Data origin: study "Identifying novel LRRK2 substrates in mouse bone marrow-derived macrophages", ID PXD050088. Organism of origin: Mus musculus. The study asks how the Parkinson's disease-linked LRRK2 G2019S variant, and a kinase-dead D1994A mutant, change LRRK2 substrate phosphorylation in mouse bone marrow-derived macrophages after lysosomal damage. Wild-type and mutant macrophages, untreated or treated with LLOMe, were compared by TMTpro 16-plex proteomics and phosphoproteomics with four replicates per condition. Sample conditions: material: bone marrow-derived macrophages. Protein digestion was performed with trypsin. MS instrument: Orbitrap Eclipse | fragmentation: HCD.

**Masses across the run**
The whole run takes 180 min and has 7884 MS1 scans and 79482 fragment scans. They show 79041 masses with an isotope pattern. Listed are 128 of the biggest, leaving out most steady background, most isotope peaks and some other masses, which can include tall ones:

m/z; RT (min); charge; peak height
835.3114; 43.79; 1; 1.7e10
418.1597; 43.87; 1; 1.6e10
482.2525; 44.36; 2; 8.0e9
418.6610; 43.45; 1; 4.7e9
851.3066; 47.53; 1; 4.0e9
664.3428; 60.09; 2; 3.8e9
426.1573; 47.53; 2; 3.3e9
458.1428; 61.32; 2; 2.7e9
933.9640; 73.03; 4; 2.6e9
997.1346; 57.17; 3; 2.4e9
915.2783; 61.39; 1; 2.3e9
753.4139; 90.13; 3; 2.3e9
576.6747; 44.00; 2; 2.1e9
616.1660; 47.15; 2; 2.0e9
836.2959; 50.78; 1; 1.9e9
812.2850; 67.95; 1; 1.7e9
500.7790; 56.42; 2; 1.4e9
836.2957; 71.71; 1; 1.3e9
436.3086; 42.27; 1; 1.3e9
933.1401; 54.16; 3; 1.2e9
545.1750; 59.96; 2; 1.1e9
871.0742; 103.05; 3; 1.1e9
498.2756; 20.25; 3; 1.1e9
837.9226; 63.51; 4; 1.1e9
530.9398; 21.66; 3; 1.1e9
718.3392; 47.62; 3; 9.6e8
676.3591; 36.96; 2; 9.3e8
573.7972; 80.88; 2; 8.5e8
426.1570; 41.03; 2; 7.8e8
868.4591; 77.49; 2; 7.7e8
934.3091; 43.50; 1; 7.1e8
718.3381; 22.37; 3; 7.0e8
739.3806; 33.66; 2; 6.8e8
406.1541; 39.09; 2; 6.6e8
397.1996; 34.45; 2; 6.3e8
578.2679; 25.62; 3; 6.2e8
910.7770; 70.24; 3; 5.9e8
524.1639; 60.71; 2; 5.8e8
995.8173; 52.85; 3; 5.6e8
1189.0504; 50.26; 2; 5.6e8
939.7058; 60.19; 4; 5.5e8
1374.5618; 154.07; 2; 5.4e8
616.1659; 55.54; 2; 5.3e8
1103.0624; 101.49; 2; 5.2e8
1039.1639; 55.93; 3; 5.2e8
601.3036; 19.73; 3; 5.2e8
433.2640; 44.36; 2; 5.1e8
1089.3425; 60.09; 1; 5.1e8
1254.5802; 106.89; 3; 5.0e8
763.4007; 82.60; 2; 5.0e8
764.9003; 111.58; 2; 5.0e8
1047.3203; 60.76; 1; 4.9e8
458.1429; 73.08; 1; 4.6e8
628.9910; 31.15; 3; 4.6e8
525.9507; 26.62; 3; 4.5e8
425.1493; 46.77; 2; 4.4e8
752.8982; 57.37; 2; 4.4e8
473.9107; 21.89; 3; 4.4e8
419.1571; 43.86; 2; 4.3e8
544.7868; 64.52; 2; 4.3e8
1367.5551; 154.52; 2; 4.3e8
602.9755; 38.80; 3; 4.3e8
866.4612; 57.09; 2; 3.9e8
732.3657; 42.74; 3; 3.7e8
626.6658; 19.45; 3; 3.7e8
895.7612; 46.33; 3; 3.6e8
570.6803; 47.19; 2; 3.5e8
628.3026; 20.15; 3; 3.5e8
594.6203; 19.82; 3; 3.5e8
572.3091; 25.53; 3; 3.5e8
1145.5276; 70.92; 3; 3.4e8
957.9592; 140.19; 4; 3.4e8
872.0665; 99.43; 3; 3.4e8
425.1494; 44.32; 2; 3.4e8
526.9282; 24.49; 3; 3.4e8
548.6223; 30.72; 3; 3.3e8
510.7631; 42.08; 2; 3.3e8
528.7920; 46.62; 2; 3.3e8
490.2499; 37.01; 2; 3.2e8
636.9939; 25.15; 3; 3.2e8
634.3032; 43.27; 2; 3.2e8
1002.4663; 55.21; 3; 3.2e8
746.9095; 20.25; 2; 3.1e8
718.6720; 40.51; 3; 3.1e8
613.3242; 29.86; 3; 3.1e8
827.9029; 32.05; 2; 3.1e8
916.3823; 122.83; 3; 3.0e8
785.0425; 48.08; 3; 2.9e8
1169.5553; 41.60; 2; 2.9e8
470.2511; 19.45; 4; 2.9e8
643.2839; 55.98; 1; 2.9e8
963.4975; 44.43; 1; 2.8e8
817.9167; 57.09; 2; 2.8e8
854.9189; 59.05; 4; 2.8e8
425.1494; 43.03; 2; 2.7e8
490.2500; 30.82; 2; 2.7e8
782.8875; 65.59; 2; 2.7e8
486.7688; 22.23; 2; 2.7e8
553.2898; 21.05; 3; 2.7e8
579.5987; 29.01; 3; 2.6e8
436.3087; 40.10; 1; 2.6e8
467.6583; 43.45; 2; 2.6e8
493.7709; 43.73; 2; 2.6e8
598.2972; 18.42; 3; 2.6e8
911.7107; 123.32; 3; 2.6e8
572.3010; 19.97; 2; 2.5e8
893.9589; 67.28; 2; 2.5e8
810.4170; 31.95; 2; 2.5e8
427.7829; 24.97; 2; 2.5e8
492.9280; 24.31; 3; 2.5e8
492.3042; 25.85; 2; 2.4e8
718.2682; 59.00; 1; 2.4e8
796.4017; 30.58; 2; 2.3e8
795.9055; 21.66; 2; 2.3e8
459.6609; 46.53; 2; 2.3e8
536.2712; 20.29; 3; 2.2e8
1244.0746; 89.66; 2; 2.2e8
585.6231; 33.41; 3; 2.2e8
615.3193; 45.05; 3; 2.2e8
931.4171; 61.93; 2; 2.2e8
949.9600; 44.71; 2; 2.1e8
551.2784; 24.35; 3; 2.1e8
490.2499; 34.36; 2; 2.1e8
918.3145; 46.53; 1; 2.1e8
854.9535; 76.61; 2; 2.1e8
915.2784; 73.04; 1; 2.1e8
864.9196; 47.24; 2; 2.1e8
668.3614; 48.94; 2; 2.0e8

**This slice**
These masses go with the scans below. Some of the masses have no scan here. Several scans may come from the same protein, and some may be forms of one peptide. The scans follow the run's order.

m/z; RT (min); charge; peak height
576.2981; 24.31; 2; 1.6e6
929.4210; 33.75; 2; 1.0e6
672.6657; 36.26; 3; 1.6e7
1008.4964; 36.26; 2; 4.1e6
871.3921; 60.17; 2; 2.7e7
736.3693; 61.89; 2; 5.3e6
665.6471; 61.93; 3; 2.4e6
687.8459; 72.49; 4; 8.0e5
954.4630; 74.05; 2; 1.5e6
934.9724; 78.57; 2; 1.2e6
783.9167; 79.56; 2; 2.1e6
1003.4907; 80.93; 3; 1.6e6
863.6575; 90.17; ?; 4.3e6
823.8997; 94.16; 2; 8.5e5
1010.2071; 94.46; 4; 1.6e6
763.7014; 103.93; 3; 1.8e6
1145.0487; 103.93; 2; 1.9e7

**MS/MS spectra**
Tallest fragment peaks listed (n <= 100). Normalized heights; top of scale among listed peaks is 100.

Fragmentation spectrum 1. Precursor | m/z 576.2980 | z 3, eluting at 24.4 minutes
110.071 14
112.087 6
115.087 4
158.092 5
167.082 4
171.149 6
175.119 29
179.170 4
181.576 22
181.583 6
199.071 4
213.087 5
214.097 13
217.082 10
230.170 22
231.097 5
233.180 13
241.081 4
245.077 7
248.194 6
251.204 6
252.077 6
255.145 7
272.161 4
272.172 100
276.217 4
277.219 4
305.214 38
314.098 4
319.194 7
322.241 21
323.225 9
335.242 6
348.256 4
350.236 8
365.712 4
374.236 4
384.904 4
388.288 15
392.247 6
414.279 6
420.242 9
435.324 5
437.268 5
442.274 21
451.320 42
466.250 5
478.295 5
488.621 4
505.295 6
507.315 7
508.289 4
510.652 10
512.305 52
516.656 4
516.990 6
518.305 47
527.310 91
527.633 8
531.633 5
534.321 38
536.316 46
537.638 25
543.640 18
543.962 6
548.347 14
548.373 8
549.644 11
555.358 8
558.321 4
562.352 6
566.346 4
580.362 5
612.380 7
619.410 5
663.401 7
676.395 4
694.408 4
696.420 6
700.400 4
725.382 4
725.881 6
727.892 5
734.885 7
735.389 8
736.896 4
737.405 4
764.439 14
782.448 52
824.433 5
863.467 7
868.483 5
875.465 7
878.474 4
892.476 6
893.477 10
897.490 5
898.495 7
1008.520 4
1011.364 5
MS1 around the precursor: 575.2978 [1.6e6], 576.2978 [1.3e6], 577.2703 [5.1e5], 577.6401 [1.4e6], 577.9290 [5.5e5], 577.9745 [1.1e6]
Top candidate: unknown

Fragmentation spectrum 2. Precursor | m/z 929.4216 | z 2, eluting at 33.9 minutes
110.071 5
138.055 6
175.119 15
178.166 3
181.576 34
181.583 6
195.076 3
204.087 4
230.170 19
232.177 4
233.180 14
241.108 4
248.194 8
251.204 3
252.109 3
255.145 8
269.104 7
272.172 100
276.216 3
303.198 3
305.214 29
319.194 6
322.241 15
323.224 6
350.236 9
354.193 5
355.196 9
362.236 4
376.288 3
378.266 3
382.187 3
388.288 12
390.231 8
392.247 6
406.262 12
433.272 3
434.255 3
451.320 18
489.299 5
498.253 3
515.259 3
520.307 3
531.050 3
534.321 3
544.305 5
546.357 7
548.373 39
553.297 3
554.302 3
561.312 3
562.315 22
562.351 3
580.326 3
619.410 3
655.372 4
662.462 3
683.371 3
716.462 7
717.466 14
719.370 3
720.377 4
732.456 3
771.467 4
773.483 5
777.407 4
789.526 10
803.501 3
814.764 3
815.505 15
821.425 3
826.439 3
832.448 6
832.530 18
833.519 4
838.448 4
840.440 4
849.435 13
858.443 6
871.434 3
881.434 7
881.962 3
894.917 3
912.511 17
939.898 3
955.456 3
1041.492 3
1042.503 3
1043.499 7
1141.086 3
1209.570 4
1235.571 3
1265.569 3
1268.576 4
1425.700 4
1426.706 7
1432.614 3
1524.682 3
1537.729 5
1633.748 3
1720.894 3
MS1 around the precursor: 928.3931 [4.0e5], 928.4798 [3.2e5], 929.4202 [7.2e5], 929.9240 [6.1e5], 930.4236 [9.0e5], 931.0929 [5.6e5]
Top candidate: [TMTpro]-TM[Oxidation]PS[Phospho]PQAETQDPR
Match probability: 0.98
Fragment ions: 175.119 is y1, 255.145 is y2-NH3, 272.172 is y2, 305.214 is cleaved tag, 378.266 is a1, 406.262 is b1, 489.299 is b2-CH4SO, 515.259 is y4, 553.297 is b2, 719.370 is b4-H3PO4, 1041.492 is y9, 1042.503 is y9 iso1

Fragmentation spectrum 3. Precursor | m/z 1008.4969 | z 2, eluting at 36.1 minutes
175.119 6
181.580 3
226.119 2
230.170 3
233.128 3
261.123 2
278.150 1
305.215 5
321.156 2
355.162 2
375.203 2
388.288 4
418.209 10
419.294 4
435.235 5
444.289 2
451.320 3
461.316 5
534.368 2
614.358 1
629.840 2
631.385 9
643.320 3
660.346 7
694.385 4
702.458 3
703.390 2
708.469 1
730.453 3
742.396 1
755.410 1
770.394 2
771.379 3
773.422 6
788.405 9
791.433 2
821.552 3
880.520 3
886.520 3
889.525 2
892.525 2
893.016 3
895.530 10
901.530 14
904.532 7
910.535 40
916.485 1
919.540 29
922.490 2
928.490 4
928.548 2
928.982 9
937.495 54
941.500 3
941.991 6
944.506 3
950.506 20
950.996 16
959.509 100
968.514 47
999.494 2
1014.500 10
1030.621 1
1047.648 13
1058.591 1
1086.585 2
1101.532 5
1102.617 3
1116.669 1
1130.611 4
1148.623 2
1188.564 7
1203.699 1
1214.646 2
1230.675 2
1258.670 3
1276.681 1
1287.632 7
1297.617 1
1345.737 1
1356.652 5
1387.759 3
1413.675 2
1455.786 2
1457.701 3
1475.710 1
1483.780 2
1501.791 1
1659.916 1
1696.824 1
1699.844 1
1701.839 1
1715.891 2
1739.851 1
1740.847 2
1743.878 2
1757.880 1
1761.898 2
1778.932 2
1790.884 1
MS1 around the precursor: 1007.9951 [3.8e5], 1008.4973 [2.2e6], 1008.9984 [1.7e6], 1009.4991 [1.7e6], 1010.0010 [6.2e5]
Top candidate: [TMTpro]-RTS[Phospho]VSSPEQPQPYR
Match probability: 0.75
Alternative assignments: [TMTpro]-RT[Phospho]SVSSPEQPQPYR, probability 0.25
Localization is not certain.
Fragment ions (top candidate): 175.119 is y1, 305.215 is cleaved tag, 321.156 is y2-NH3, 355.162 is internal PEQ, 418.209 is y3-NH3, 435.235 is y3, 461.316 is b1, 534.368 is a2, 629.840 is b9-H3PO4++, 631.385 is b3-H3PO4, 643.320 is y5-NH3, 660.346 is y5, 730.453 is b4-H3PO4, 742.396 is b11-H3PO4++, 771.379 is y6-NH3, 788.405 is y6, 959.509 is precursor-H3PO4++, 999.494 is precursor-H2O++, 1014.500 is y8, 1101.532 is y9, 1130.611 is b8-H3PO4, 1188.564 is y10, 1258.670 is b9-H3PO4, 1287.632 is y11, 1356.652 is b9, 1457.701 is y13-H3PO4, 1483.780 is b11-H3PO4

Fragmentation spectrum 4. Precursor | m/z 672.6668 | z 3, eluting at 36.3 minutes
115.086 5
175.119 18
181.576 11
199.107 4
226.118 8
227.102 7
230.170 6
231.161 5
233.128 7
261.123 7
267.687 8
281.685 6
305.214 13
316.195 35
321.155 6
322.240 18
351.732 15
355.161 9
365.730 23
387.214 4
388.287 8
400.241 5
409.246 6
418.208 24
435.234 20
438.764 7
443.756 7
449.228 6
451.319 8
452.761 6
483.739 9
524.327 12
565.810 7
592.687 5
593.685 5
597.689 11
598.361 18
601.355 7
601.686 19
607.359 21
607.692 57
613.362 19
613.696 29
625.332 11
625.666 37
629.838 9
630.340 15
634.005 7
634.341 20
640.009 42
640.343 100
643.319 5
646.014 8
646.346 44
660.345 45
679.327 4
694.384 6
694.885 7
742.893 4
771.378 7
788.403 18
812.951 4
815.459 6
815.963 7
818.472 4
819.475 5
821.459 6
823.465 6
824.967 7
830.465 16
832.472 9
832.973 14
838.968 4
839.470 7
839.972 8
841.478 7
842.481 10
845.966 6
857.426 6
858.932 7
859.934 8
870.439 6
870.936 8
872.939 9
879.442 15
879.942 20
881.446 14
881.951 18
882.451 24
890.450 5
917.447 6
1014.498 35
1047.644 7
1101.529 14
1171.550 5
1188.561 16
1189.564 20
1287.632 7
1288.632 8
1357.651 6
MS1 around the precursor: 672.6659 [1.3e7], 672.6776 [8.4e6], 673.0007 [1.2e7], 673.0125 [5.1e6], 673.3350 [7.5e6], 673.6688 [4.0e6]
Top candidate: [TMTpro]-RTS[Phospho]VSSPEQPQPYR
Match probability: 0.95
Fragment ions: 175.119 is y1, 231.161 is b1++, 281.685 is b2++, 305.214 is cleaved tag, 316.195 is b3-H3PO4++, 321.155 is y2-NH3, 355.161 is internal PEQ, 365.730 is b4-H3PO4++, 409.246 is b5-H3PO4++, 418.208 is y3-NH3, 435.234 is y3, 449.228 is b5-H2O++, 452.761 is b6-H3PO4++, 565.810 is b8-H3PO4++, 629.838 is b9-H3PO4++, 640.009 is precursor-H3PO4+++, 643.319 is y5-NH3, 660.345 is y5, 771.378 is y6-NH3, 788.403 is y6, 917.447 is y7, 1014.498 is y8, 1101.529 is y9, 1188.561 is y10, 1189.564 is y10 iso1, 1287.632 is y11, 1288.632 is y11 iso1

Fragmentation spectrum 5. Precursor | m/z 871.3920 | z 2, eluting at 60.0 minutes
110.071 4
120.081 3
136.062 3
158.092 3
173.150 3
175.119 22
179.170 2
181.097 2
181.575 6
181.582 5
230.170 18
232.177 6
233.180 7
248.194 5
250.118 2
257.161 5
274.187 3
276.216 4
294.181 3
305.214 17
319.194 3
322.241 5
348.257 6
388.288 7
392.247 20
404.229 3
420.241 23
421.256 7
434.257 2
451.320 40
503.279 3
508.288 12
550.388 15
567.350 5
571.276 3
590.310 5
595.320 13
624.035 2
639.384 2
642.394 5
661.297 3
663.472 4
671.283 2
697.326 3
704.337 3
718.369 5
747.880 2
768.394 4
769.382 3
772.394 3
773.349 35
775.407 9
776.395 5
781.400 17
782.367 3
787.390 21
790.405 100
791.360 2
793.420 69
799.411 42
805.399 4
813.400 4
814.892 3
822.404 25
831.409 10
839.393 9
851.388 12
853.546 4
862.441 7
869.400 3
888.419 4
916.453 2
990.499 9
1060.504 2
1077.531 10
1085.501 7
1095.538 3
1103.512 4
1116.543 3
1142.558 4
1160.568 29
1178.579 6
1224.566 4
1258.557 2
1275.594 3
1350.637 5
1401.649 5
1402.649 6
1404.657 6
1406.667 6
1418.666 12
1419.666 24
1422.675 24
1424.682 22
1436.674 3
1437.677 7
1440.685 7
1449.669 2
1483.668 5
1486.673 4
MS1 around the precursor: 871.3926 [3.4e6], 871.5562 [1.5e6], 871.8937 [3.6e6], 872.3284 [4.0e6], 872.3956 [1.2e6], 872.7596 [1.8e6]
Top candidate: [TMTpro]-DM[Oxidation]SQS[Phospho]PTSSFVR
Match probability: 0.99
Fragment ions: 120.081 is imm F, 158.092 is y1-NH3, 175.119 is y1, 257.161 is y2-NH3, 274.187 is y2, 305.214 is cleaved tag, 392.247 is a1, 404.229 is y3-NH3, 420.241 is b1, 421.256 is y3, 503.279 is b2-CH4SO, 508.288 is y4, 590.310 is b3-CH4SO, 595.320 is y5, 718.369 is b4-CH4SO, 775.407 is y7-H2O, 776.395 is y7-NH3, 782.367 is b4, 793.420 is y7, 822.404 is precursor-H3PO4++, 839.393 is precursor-CH4SO++, 851.388 is b5-H3PO4, 862.441 is y8-H3PO4, 990.499 is y9-H3PO4, 1077.531 is y10-H3PO4, 1224.566 is y11-H3PO4

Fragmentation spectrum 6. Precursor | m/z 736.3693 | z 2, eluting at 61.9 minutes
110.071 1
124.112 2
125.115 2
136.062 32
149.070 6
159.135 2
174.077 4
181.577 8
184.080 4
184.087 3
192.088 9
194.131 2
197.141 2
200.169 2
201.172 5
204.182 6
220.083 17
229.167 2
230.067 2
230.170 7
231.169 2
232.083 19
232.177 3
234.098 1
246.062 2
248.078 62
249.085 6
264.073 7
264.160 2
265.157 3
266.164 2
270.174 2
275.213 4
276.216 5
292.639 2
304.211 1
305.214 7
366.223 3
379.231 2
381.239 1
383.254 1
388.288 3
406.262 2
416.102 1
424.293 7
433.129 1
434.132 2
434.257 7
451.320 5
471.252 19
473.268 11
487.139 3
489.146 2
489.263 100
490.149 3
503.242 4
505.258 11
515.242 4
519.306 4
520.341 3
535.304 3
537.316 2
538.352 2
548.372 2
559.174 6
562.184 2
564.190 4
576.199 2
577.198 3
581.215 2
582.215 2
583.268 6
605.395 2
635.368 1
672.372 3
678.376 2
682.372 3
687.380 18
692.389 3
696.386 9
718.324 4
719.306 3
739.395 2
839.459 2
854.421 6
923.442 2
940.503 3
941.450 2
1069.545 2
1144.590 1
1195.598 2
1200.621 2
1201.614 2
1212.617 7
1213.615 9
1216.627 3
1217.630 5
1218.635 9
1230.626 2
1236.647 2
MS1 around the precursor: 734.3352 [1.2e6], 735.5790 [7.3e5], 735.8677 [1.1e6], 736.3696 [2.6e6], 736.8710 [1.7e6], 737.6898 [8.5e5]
Top candidate: [TMTpro]-ETFGDS[Phospho]K[TMTpro]
Match probability: 0.90
Fragment ions: 305.214 is cleaved tag, 406.262 is a1, 434.257 is b1, 451.320 is y1, 520.341 is y2-H3PO4, 535.304 is b2, 635.368 is y3-H3PO4, 682.372 is b3, 687.380 is precursor-H3PO4++, 692.389 is y4-H3PO4, 739.395 is b4, 839.459 is y5-H3PO4, 854.421 is b5, 923.442 is b6-H3PO4, 940.503 is y6-H3PO4

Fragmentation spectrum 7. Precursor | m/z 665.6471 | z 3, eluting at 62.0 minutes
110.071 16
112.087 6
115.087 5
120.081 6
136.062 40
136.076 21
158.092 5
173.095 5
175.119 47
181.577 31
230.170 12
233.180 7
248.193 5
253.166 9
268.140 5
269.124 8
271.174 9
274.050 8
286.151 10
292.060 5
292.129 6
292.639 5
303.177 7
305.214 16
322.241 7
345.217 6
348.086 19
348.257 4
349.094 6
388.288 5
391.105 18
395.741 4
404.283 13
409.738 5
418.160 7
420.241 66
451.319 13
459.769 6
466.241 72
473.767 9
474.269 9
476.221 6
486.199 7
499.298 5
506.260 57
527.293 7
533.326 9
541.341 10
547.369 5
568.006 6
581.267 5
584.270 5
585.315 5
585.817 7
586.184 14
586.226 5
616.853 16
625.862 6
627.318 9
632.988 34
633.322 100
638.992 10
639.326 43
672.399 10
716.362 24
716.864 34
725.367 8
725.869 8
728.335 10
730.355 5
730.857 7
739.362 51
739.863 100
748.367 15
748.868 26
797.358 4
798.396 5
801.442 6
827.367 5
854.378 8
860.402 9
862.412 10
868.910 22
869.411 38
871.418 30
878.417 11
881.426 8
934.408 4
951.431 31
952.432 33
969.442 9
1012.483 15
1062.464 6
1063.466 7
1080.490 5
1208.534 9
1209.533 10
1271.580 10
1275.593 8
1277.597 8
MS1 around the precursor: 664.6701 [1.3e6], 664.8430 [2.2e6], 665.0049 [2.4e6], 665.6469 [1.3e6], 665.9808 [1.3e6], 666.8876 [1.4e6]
Top candidate: [TMTpro]-DLREQPGS[Phospho]FDYQR
Match probability: 0.99
Fragment ions: 112.087 is imm R-NH3, 120.081 is imm F, 136.076 is imm Y, 158.092 is y1-NH3, 175.119 is y1, 286.151 is y2-NH3, 303.177 is y2, 305.214 is cleaved tag, 345.217 is b3++, 409.738 is b4++, 420.241 is b1, 466.241 is y3, 473.767 is b5++, 474.269 is b5++ iso1, 476.221 is y8-H3PO4++, 527.293 is internal LREQ, 533.326 is b2, 581.267 is y4, 585.315 is b8-H3PO4++, 632.988 is precursor-H3PO4+++, 672.399 is b3-NH3, 716.362 is b10-H3PO4++, 716.864 is b10-H3PO4++ iso1, 728.335 is y5, 739.362 is y12-H3PO4++, 797.358 is y6-H3PO4, 801.442 is b4-NH3, 854.378 is y7-H3PO4, 951.431 is y8-H3PO4, 952.432 is y8-H3PO4 iso1, 1208.534 is y10-H3PO4, 1209.533 is y10-H3PO4 iso1

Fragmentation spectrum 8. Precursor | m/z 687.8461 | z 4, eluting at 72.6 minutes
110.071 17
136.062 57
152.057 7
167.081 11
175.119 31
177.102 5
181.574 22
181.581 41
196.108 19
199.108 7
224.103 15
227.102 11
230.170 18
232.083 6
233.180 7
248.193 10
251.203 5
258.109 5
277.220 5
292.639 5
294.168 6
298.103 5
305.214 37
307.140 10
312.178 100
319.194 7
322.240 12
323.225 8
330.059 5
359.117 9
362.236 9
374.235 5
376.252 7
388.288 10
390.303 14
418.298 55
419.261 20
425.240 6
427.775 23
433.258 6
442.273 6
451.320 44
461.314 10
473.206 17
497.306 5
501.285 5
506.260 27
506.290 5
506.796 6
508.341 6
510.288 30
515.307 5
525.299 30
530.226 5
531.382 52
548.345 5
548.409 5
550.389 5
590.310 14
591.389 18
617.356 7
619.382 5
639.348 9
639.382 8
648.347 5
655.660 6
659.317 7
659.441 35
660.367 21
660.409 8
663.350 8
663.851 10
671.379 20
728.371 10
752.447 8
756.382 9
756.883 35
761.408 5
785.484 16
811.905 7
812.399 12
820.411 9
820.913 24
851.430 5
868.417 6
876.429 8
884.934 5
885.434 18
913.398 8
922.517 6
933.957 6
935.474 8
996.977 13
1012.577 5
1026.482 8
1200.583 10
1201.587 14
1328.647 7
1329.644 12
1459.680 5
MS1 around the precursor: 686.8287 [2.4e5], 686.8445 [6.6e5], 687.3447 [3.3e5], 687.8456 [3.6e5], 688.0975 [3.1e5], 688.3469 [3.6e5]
Top candidate: [TMTpro]-LLQGS[Phospho]PEQGEAVTRTELQDHR
Match probability: 0.99
Fragment ions: 110.071 is imm H, 175.119 is y1, 258.109 is internal GEA, 294.168 is y2-H2O, 305.214 is cleaved tag, 312.178 is y2, 390.303 is a1, 418.298 is b1, 531.382 is b2, 659.441 is b3, 663.350 is y11++, 663.851 is y11++ iso1, 756.382 is y13++, 785.484 is b5-H3PO4, 811.905 is y14-NH3++, 820.411 is y14++, 884.934 is y15++

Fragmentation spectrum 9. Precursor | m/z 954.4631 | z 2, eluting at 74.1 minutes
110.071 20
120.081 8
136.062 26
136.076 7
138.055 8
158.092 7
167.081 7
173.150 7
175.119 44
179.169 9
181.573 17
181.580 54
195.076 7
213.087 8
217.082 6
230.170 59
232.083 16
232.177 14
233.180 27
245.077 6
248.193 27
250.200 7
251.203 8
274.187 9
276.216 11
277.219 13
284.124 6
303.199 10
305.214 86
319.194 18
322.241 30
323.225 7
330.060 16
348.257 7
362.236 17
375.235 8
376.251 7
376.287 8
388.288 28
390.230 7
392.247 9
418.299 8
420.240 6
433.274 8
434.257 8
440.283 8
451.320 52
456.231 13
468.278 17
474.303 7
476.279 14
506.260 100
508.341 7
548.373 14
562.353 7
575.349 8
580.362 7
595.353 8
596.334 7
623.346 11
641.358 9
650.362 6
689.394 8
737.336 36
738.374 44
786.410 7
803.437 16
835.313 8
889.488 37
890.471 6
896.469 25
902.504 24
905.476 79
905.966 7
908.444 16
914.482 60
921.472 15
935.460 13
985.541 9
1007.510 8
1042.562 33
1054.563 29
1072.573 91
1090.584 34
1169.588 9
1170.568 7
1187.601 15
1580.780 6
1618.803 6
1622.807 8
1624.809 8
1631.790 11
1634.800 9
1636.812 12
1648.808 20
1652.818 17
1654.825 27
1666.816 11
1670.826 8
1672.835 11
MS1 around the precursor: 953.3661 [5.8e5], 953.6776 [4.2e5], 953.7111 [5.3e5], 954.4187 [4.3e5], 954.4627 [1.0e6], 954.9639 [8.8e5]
Top candidate: [TMTpro]-GNFN[Deamidated]S[Phospho]TVNNTVTVR
Match probability: 0.90
Fragment ions: 120.081 is imm F, 158.092 is y1-NH3, 175.119 is y1, 274.187 is y2, 305.214 is cleaved tag, 362.236 is b1, 375.235 is y3, 474.303 is y4, 476.279 is b2, 575.349 is y5, 595.353 is a3, 623.346 is b3, 689.394 is y6, 738.374 is b4, 786.410 is y7-NH3, 803.437 is y7, 902.504 is y8, 905.476 is precursor-H3PO4++, 908.444 is b6-H3PO4, 985.541 is y9-H2O, 1007.510 is b7-H3PO4, 1072.573 is y10-H3PO4, 1187.601 is y11-H3PO4

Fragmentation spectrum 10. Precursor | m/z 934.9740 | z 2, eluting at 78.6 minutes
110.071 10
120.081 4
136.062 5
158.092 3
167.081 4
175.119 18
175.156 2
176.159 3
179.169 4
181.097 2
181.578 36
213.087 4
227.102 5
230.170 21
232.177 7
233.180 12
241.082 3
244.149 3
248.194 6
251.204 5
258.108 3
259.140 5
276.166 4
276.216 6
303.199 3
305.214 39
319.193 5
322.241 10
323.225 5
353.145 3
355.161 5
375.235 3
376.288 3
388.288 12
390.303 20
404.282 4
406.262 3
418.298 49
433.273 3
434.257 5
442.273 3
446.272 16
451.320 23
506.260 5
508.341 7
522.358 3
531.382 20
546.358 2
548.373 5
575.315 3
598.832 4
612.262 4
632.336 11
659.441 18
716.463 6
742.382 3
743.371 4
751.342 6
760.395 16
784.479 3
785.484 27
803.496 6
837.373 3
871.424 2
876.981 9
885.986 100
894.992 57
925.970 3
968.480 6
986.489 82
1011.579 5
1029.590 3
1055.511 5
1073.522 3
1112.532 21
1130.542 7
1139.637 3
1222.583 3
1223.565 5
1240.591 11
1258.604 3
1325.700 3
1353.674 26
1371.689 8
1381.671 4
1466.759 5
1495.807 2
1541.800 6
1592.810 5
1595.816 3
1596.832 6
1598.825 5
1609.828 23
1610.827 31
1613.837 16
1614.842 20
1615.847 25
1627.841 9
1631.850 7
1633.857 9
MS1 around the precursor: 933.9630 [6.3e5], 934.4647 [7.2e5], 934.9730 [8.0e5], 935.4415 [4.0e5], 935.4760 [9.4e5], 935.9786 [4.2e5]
Against scan 8, the neutral mass is about 879.42 Da lighter. Shared peaks include scan 8's b1, b2, b3 and y1.
Top candidate: [TMTpro]-LLQGS[Phospho]PEQGEAVTR
Match probability: 0.99
Fragment ions: 158.092 is y1-NH3, 175.119 is y1, 227.102 is internal PE, 258.108 is internal EQ, 259.140 is y2-NH3, 276.166 is y2, 305.214 is cleaved tag, 355.161 is internal PEQ, 375.235 is y3, 390.303 is a1, 418.298 is b1, 446.272 is y4, 531.382 is b2, 575.315 is y5, 612.262 is internal PEQGEA, 632.336 is y6, 659.441 is b3, 716.463 is b4, 742.382 is y7-H2O, 743.371 is y7-NH3, 760.395 is y7, 785.484 is b5-H3PO4, 871.424 is y8-H2O, 885.986 is precursor-H3PO4++, 925.970 is precursor-H2O++, 968.480 is y9-H2O, 986.489 is y9, 1011.579 is b7-H3PO4, 1055.511 is y10-H3PO4, 1112.532 is y11-H3PO4, 1139.637 is b8-H3PO4, 1240.591 is y12-H3PO4, 1325.700 is b10-H3PO4, 1353.674 is y13-H3PO4, 1495.807 is b12-H3PO4

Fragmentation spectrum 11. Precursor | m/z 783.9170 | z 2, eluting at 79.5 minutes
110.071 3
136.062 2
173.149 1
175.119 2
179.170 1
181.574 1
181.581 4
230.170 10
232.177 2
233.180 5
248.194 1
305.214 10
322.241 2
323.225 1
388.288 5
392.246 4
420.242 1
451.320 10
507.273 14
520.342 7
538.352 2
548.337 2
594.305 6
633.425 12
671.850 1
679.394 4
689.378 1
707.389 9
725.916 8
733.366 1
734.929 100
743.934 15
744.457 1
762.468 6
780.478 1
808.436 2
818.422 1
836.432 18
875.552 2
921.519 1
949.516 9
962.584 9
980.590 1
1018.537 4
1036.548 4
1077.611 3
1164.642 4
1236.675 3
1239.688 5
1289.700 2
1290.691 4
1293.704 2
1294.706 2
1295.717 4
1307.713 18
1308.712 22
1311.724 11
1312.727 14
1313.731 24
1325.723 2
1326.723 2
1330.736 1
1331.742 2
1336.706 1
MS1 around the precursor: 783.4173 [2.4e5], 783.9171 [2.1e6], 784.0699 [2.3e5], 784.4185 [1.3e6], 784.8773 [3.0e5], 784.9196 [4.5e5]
Top candidate: [TMTpro]-SDSLEIS[Phospho]K[TMTpro]
Match probability: 0.99
Fragment ions: 305.214 is cleaved tag, 392.246 is b1, 451.320 is y1, 507.273 is b2, 520.342 is y2-H3PO4, 594.305 is b3, 633.425 is y3-H3PO4, 679.394 is a4, 689.378 is b4-H2O, 707.389 is b4, 734.929 is precursor-H3PO4++, 762.468 is y4-H3PO4, 808.436 is a5, 818.422 is b5-H2O, 836.432 is b5, 875.552 is y5-H3PO4, 921.519 is a6, 949.516 is b6, 962.584 is y6-H3PO4, 1018.537 is b7-H3PO4, 1077.611 is y7-H3PO4

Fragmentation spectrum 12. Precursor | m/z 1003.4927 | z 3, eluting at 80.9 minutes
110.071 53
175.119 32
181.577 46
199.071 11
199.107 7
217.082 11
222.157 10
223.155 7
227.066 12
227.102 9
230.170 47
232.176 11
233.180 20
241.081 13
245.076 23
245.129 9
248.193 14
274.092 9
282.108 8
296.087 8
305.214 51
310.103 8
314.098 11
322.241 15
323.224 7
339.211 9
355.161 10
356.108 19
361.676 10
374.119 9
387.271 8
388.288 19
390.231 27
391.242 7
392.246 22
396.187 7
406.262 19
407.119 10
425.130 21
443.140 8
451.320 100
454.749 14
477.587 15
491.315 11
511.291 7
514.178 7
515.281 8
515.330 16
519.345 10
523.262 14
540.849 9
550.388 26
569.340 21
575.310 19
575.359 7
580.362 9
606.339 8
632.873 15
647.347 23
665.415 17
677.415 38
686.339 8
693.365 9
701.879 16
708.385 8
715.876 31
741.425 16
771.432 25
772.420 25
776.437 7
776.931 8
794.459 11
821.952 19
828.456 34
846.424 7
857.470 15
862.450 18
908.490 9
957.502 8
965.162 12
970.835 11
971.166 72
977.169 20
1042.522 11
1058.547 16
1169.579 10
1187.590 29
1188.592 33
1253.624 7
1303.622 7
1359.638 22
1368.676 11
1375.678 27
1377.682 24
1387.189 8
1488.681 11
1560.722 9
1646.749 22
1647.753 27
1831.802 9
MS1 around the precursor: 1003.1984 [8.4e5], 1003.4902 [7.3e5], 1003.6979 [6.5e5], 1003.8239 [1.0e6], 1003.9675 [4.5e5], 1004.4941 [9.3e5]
Top candidate: [TMTpro]-TLK[TMTpro]ES[Phospho]DSAEGDETESPEQLVR
Match probability: 0.99
Fragment ions: 175.119 is y1, 305.214 is cleaved tag, 387.271 is y3, 406.262 is b1, 515.330 is y4, 519.345 is b2, 540.849 is b4++, 575.359 is b5-H3PO4++, 632.873 is b6-H3PO4++, 741.425 is y6, 828.456 is y7, 862.450 is b11-H3PO4++, 957.502 is y8, 970.835 is precursor-H3PO4+++, 1058.547 is y9, 1169.579 is y10-H2O, 1187.590 is y10, 1188.592 is y10 iso1, 1359.638 is y12, 1368.676 is b20-H3PO4++, 1488.681 is y13, 1646.749 is y15, 1647.753 is y15 iso1

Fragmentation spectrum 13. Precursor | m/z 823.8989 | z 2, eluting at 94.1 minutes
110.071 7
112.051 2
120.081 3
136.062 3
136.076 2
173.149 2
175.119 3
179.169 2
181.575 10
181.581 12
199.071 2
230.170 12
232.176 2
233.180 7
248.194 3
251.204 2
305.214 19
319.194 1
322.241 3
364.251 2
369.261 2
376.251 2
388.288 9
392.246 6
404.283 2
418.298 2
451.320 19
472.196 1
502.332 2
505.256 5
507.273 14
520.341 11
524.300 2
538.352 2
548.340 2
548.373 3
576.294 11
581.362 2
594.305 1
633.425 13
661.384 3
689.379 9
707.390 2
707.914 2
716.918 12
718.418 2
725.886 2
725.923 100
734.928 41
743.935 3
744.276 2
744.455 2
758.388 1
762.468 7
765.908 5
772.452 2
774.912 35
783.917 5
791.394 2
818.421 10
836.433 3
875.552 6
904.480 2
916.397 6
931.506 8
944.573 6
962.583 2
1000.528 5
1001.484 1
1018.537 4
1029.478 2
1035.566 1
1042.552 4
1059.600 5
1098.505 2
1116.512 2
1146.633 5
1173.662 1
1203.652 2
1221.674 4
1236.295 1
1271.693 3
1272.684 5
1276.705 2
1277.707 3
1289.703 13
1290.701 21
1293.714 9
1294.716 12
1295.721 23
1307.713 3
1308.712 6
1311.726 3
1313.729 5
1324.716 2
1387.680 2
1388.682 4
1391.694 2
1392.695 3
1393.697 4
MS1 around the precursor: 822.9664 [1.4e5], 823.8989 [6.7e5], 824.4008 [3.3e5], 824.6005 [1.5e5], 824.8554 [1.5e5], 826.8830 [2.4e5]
Compared with scan 11, the neutral mass is about 79.96 Da heavier. The peaks in common include scan 11's b1, b2 and y1. Shifted by that mass: scan 11's b5 to 916.397, b6 to 1029.478.
Top candidate: [TMTpro]-SDS[Phospho]LEIS[Phospho]K[TMTpro]
Match probability: 0.99
Fragment ions: 305.214 is cleaved tag, 364.251 is a1, 392.246 is b1, 451.320 is y1, 507.273 is b2, 520.341 is y2-H3PO4, 576.294 is b3-H3PO4, 633.425 is y3-H3PO4, 689.379 is b4-H3PO4, 762.468 is y4-H3PO4, 774.912 is precursor-H3PO4++, 818.421 is b5-H3PO4, 875.552 is y5-H3PO4, 916.397 is b5, 931.506 is b6-H3PO4, 1001.484 is a6, 1029.478 is b6, 1042.552 is y6-H3PO4, 1098.505 is b7-H3PO4

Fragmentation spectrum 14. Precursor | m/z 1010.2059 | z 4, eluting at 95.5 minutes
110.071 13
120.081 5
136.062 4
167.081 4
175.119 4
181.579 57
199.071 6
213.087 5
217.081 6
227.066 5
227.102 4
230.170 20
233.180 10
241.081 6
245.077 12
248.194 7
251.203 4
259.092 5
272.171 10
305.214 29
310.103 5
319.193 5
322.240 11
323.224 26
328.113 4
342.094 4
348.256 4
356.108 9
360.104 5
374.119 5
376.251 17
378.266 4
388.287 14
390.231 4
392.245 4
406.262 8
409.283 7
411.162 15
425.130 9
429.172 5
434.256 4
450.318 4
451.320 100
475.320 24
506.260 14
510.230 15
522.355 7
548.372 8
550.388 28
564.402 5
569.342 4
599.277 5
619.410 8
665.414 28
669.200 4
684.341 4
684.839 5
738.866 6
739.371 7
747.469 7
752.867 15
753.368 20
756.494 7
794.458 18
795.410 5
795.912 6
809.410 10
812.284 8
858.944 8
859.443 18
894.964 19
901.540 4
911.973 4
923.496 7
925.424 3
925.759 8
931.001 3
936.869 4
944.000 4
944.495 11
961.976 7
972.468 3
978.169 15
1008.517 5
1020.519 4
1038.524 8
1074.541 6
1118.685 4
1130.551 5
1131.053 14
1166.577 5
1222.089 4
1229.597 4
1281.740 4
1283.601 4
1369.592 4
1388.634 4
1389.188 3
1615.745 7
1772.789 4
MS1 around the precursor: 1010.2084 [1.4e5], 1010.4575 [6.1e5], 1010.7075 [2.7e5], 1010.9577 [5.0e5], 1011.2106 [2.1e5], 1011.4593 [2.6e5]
Top candidate: no confident match

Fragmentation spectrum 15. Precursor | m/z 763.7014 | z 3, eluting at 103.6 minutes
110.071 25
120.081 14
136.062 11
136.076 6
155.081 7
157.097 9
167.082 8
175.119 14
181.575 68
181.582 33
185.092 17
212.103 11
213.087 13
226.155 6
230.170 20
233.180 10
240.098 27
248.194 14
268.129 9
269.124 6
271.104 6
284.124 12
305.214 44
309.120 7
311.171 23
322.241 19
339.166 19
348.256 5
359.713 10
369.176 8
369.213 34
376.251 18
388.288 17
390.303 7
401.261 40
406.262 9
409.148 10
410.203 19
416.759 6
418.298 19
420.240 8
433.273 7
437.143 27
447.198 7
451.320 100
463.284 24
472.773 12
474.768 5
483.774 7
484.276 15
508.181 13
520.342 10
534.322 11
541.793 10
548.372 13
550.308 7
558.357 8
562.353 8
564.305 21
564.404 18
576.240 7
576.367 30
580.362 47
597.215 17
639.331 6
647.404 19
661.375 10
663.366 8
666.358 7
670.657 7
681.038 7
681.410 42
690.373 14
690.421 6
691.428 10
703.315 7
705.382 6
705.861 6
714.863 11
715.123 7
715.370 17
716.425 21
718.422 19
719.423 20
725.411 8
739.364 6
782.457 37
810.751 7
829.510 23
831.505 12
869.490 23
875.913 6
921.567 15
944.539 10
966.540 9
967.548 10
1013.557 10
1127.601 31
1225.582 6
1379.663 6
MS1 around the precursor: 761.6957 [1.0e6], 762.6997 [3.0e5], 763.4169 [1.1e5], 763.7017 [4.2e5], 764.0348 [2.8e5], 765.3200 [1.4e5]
Top candidate: [TMTpro]-ASLAS[Phospho]LDS[Phospho]NPSTTEK[TMTpro]
Match probability: 0.99
Fragment ions: 305.214 is cleaved tag, 348.256 is a1, 376.251 is b1, 451.320 is y1, 463.284 is b2, 474.768 is y6-H2O++, 483.774 is y6++, 548.372 is a3, 558.357 is b3-H2O, 562.353 is y2-H2O, 576.367 is b3, 580.362 is y2, 647.404 is b4, 681.410 is y3, 716.425 is b5-H3PO4, 782.457 is y4, 829.510 is b6-H3PO4, 869.490 is y5, 944.539 is b7-H3PO4, 966.540 is y6, 967.548 is y6 iso1, 1225.582 is b9-H3PO4

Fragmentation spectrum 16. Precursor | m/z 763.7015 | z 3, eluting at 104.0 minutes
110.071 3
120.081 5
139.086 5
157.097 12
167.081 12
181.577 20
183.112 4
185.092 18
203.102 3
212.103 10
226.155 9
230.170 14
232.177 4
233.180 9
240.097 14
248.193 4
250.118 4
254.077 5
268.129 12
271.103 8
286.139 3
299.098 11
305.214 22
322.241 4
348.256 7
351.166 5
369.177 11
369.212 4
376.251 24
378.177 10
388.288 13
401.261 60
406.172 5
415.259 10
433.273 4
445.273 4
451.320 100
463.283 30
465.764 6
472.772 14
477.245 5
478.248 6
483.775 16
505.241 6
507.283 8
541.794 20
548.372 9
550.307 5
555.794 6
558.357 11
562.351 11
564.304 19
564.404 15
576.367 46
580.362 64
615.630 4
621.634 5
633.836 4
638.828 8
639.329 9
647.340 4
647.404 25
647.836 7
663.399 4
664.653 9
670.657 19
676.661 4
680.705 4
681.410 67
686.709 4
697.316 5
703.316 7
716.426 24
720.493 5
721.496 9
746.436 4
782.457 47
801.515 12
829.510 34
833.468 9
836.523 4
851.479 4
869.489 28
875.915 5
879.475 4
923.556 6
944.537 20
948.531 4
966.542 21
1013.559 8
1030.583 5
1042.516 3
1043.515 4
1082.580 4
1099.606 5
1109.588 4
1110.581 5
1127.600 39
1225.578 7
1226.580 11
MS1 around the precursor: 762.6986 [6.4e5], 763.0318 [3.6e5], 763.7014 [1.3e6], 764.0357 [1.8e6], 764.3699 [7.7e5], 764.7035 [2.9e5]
Same precursor as scan 15 and at about the same time. Recurring here: scan 15's b4, y1, y2, y3, y4, y5, y6 and y6++.
Top candidate: [TMTpro]-ASLAS[Phospho]LDS[Phospho]NPSTTEK[TMTpro]
Match probability: 0.99
Fragment ions: 157.097 is internal PS-CO, 167.081 is internal PS-H2O, 185.092 is internal PS, 203.102 is internal TT, 212.103 is internal NP, 268.129 is internal PST-H2O, 286.139 is internal PST, 305.214 is cleaved tag, 348.256 is a1, 376.251 is b1, 445.273 is b2-H2O, 451.320 is y1, 463.283 is b2, 483.775 is y6++, 548.372 is a3, 558.357 is b3-H2O, 562.351 is y2-H2O, 576.367 is b3, 580.362 is y2, 647.404 is b4, 663.399 is y3-H2O, 681.410 is y3, 716.426 is b5-H3PO4, 782.457 is y4, 829.510 is b6-H3PO4, 851.479 is y5-H2O, 869.489 is y5, 944.537 is b7-H3PO4, 948.531 is y6-H2O, 966.542 is y6, 1042.516 is b7, 1043.515 is b7 iso1, 1225.578 is b9-H3PO4

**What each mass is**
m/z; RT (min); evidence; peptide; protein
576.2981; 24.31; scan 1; unknown; -
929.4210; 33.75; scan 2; [TMTpro]-TM[Oxidation]PS[Phospho]PQAETQDPR; Dennd1a
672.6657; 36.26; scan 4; [TMTpro]-RTS[Phospho]VSSPEQPQPYR; Dennd1a
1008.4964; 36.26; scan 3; [TMTpro]-RTS[Phospho]VSSPEQPQPYR (site uncertain); Dennd1a
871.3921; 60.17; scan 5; [TMTpro]-DM[Oxidation]SQS[Phospho]PTSSFVR; Dock10
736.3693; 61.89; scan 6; [TMTpro]-ETFGDS[Phospho]K[TMTpro]; Mgat4a
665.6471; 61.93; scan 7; [TMTpro]-DLREQPGS[Phospho]FDYQR; Dennd1a
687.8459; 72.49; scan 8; [TMTpro]-LLQGS[Phospho]PEQGEAVTRTELQDHR; Thumpd2
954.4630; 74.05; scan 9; [TMTpro]-GNFN[Deamidated]S[Phospho]TVNNTVTVR; Dock10
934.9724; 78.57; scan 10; [TMTpro]-LLQGS[Phospho]PEQGEAVTR; Thumpd2
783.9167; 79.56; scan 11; [TMTpro]-SDSLEIS[Phospho]K[TMTpro]; Mgat4a
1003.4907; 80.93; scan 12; [TMTpro]-TLK[TMTpro]ES[Phospho]DSAEGDETESPEQLVR; Dennd1a
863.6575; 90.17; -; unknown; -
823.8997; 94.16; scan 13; [TMTpro]-SDS[Phospho]LEIS[Phospho]K[TMTpro]; Mgat4a
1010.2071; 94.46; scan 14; unknown; -
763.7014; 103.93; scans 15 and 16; [TMTpro]-ASLAS[Phospho]LDS[Phospho]NPSTTEK[TMTpro]; Dock10
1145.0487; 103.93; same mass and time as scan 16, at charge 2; [TMTpro]-ASLAS[Phospho]LDS[Phospho]NPSTTEK[TMTpro]; Dock10

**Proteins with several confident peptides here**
- Scans 2, 3, 4, 7 and 12: 4 peptides of DENN domain-containing protein 1A (Dennd1a, Q8K382). These scans cover residues 470-482, 518-552 and 601-613 of its 1016 residues.
- Scans 5, 9, 15 and 16: 3 peptides of Dedicator of cytokinesis protein 10 (Dock10, Q8BZN6). These scans cover residues 191-204, 873-884 and 1288-1302 of its 2187 residues.
- Scans 6, 11 and 13: 2 peptides of Alpha-1,3-mannosyl-glycoprotein 4-beta-N-acetylglucosaminyltransferase A (Mgat4a, Q812G0). These scans cover residues 223-229 and 468-475 of its 535 residues.
- Scans 8 and 10: 2 peptides of U6 snRNA (guanine-N(2))-methyltransferase THUMPD2 (Thumpd2, Q9CZB3). These scans cover residues 168-188 of its 528 residues.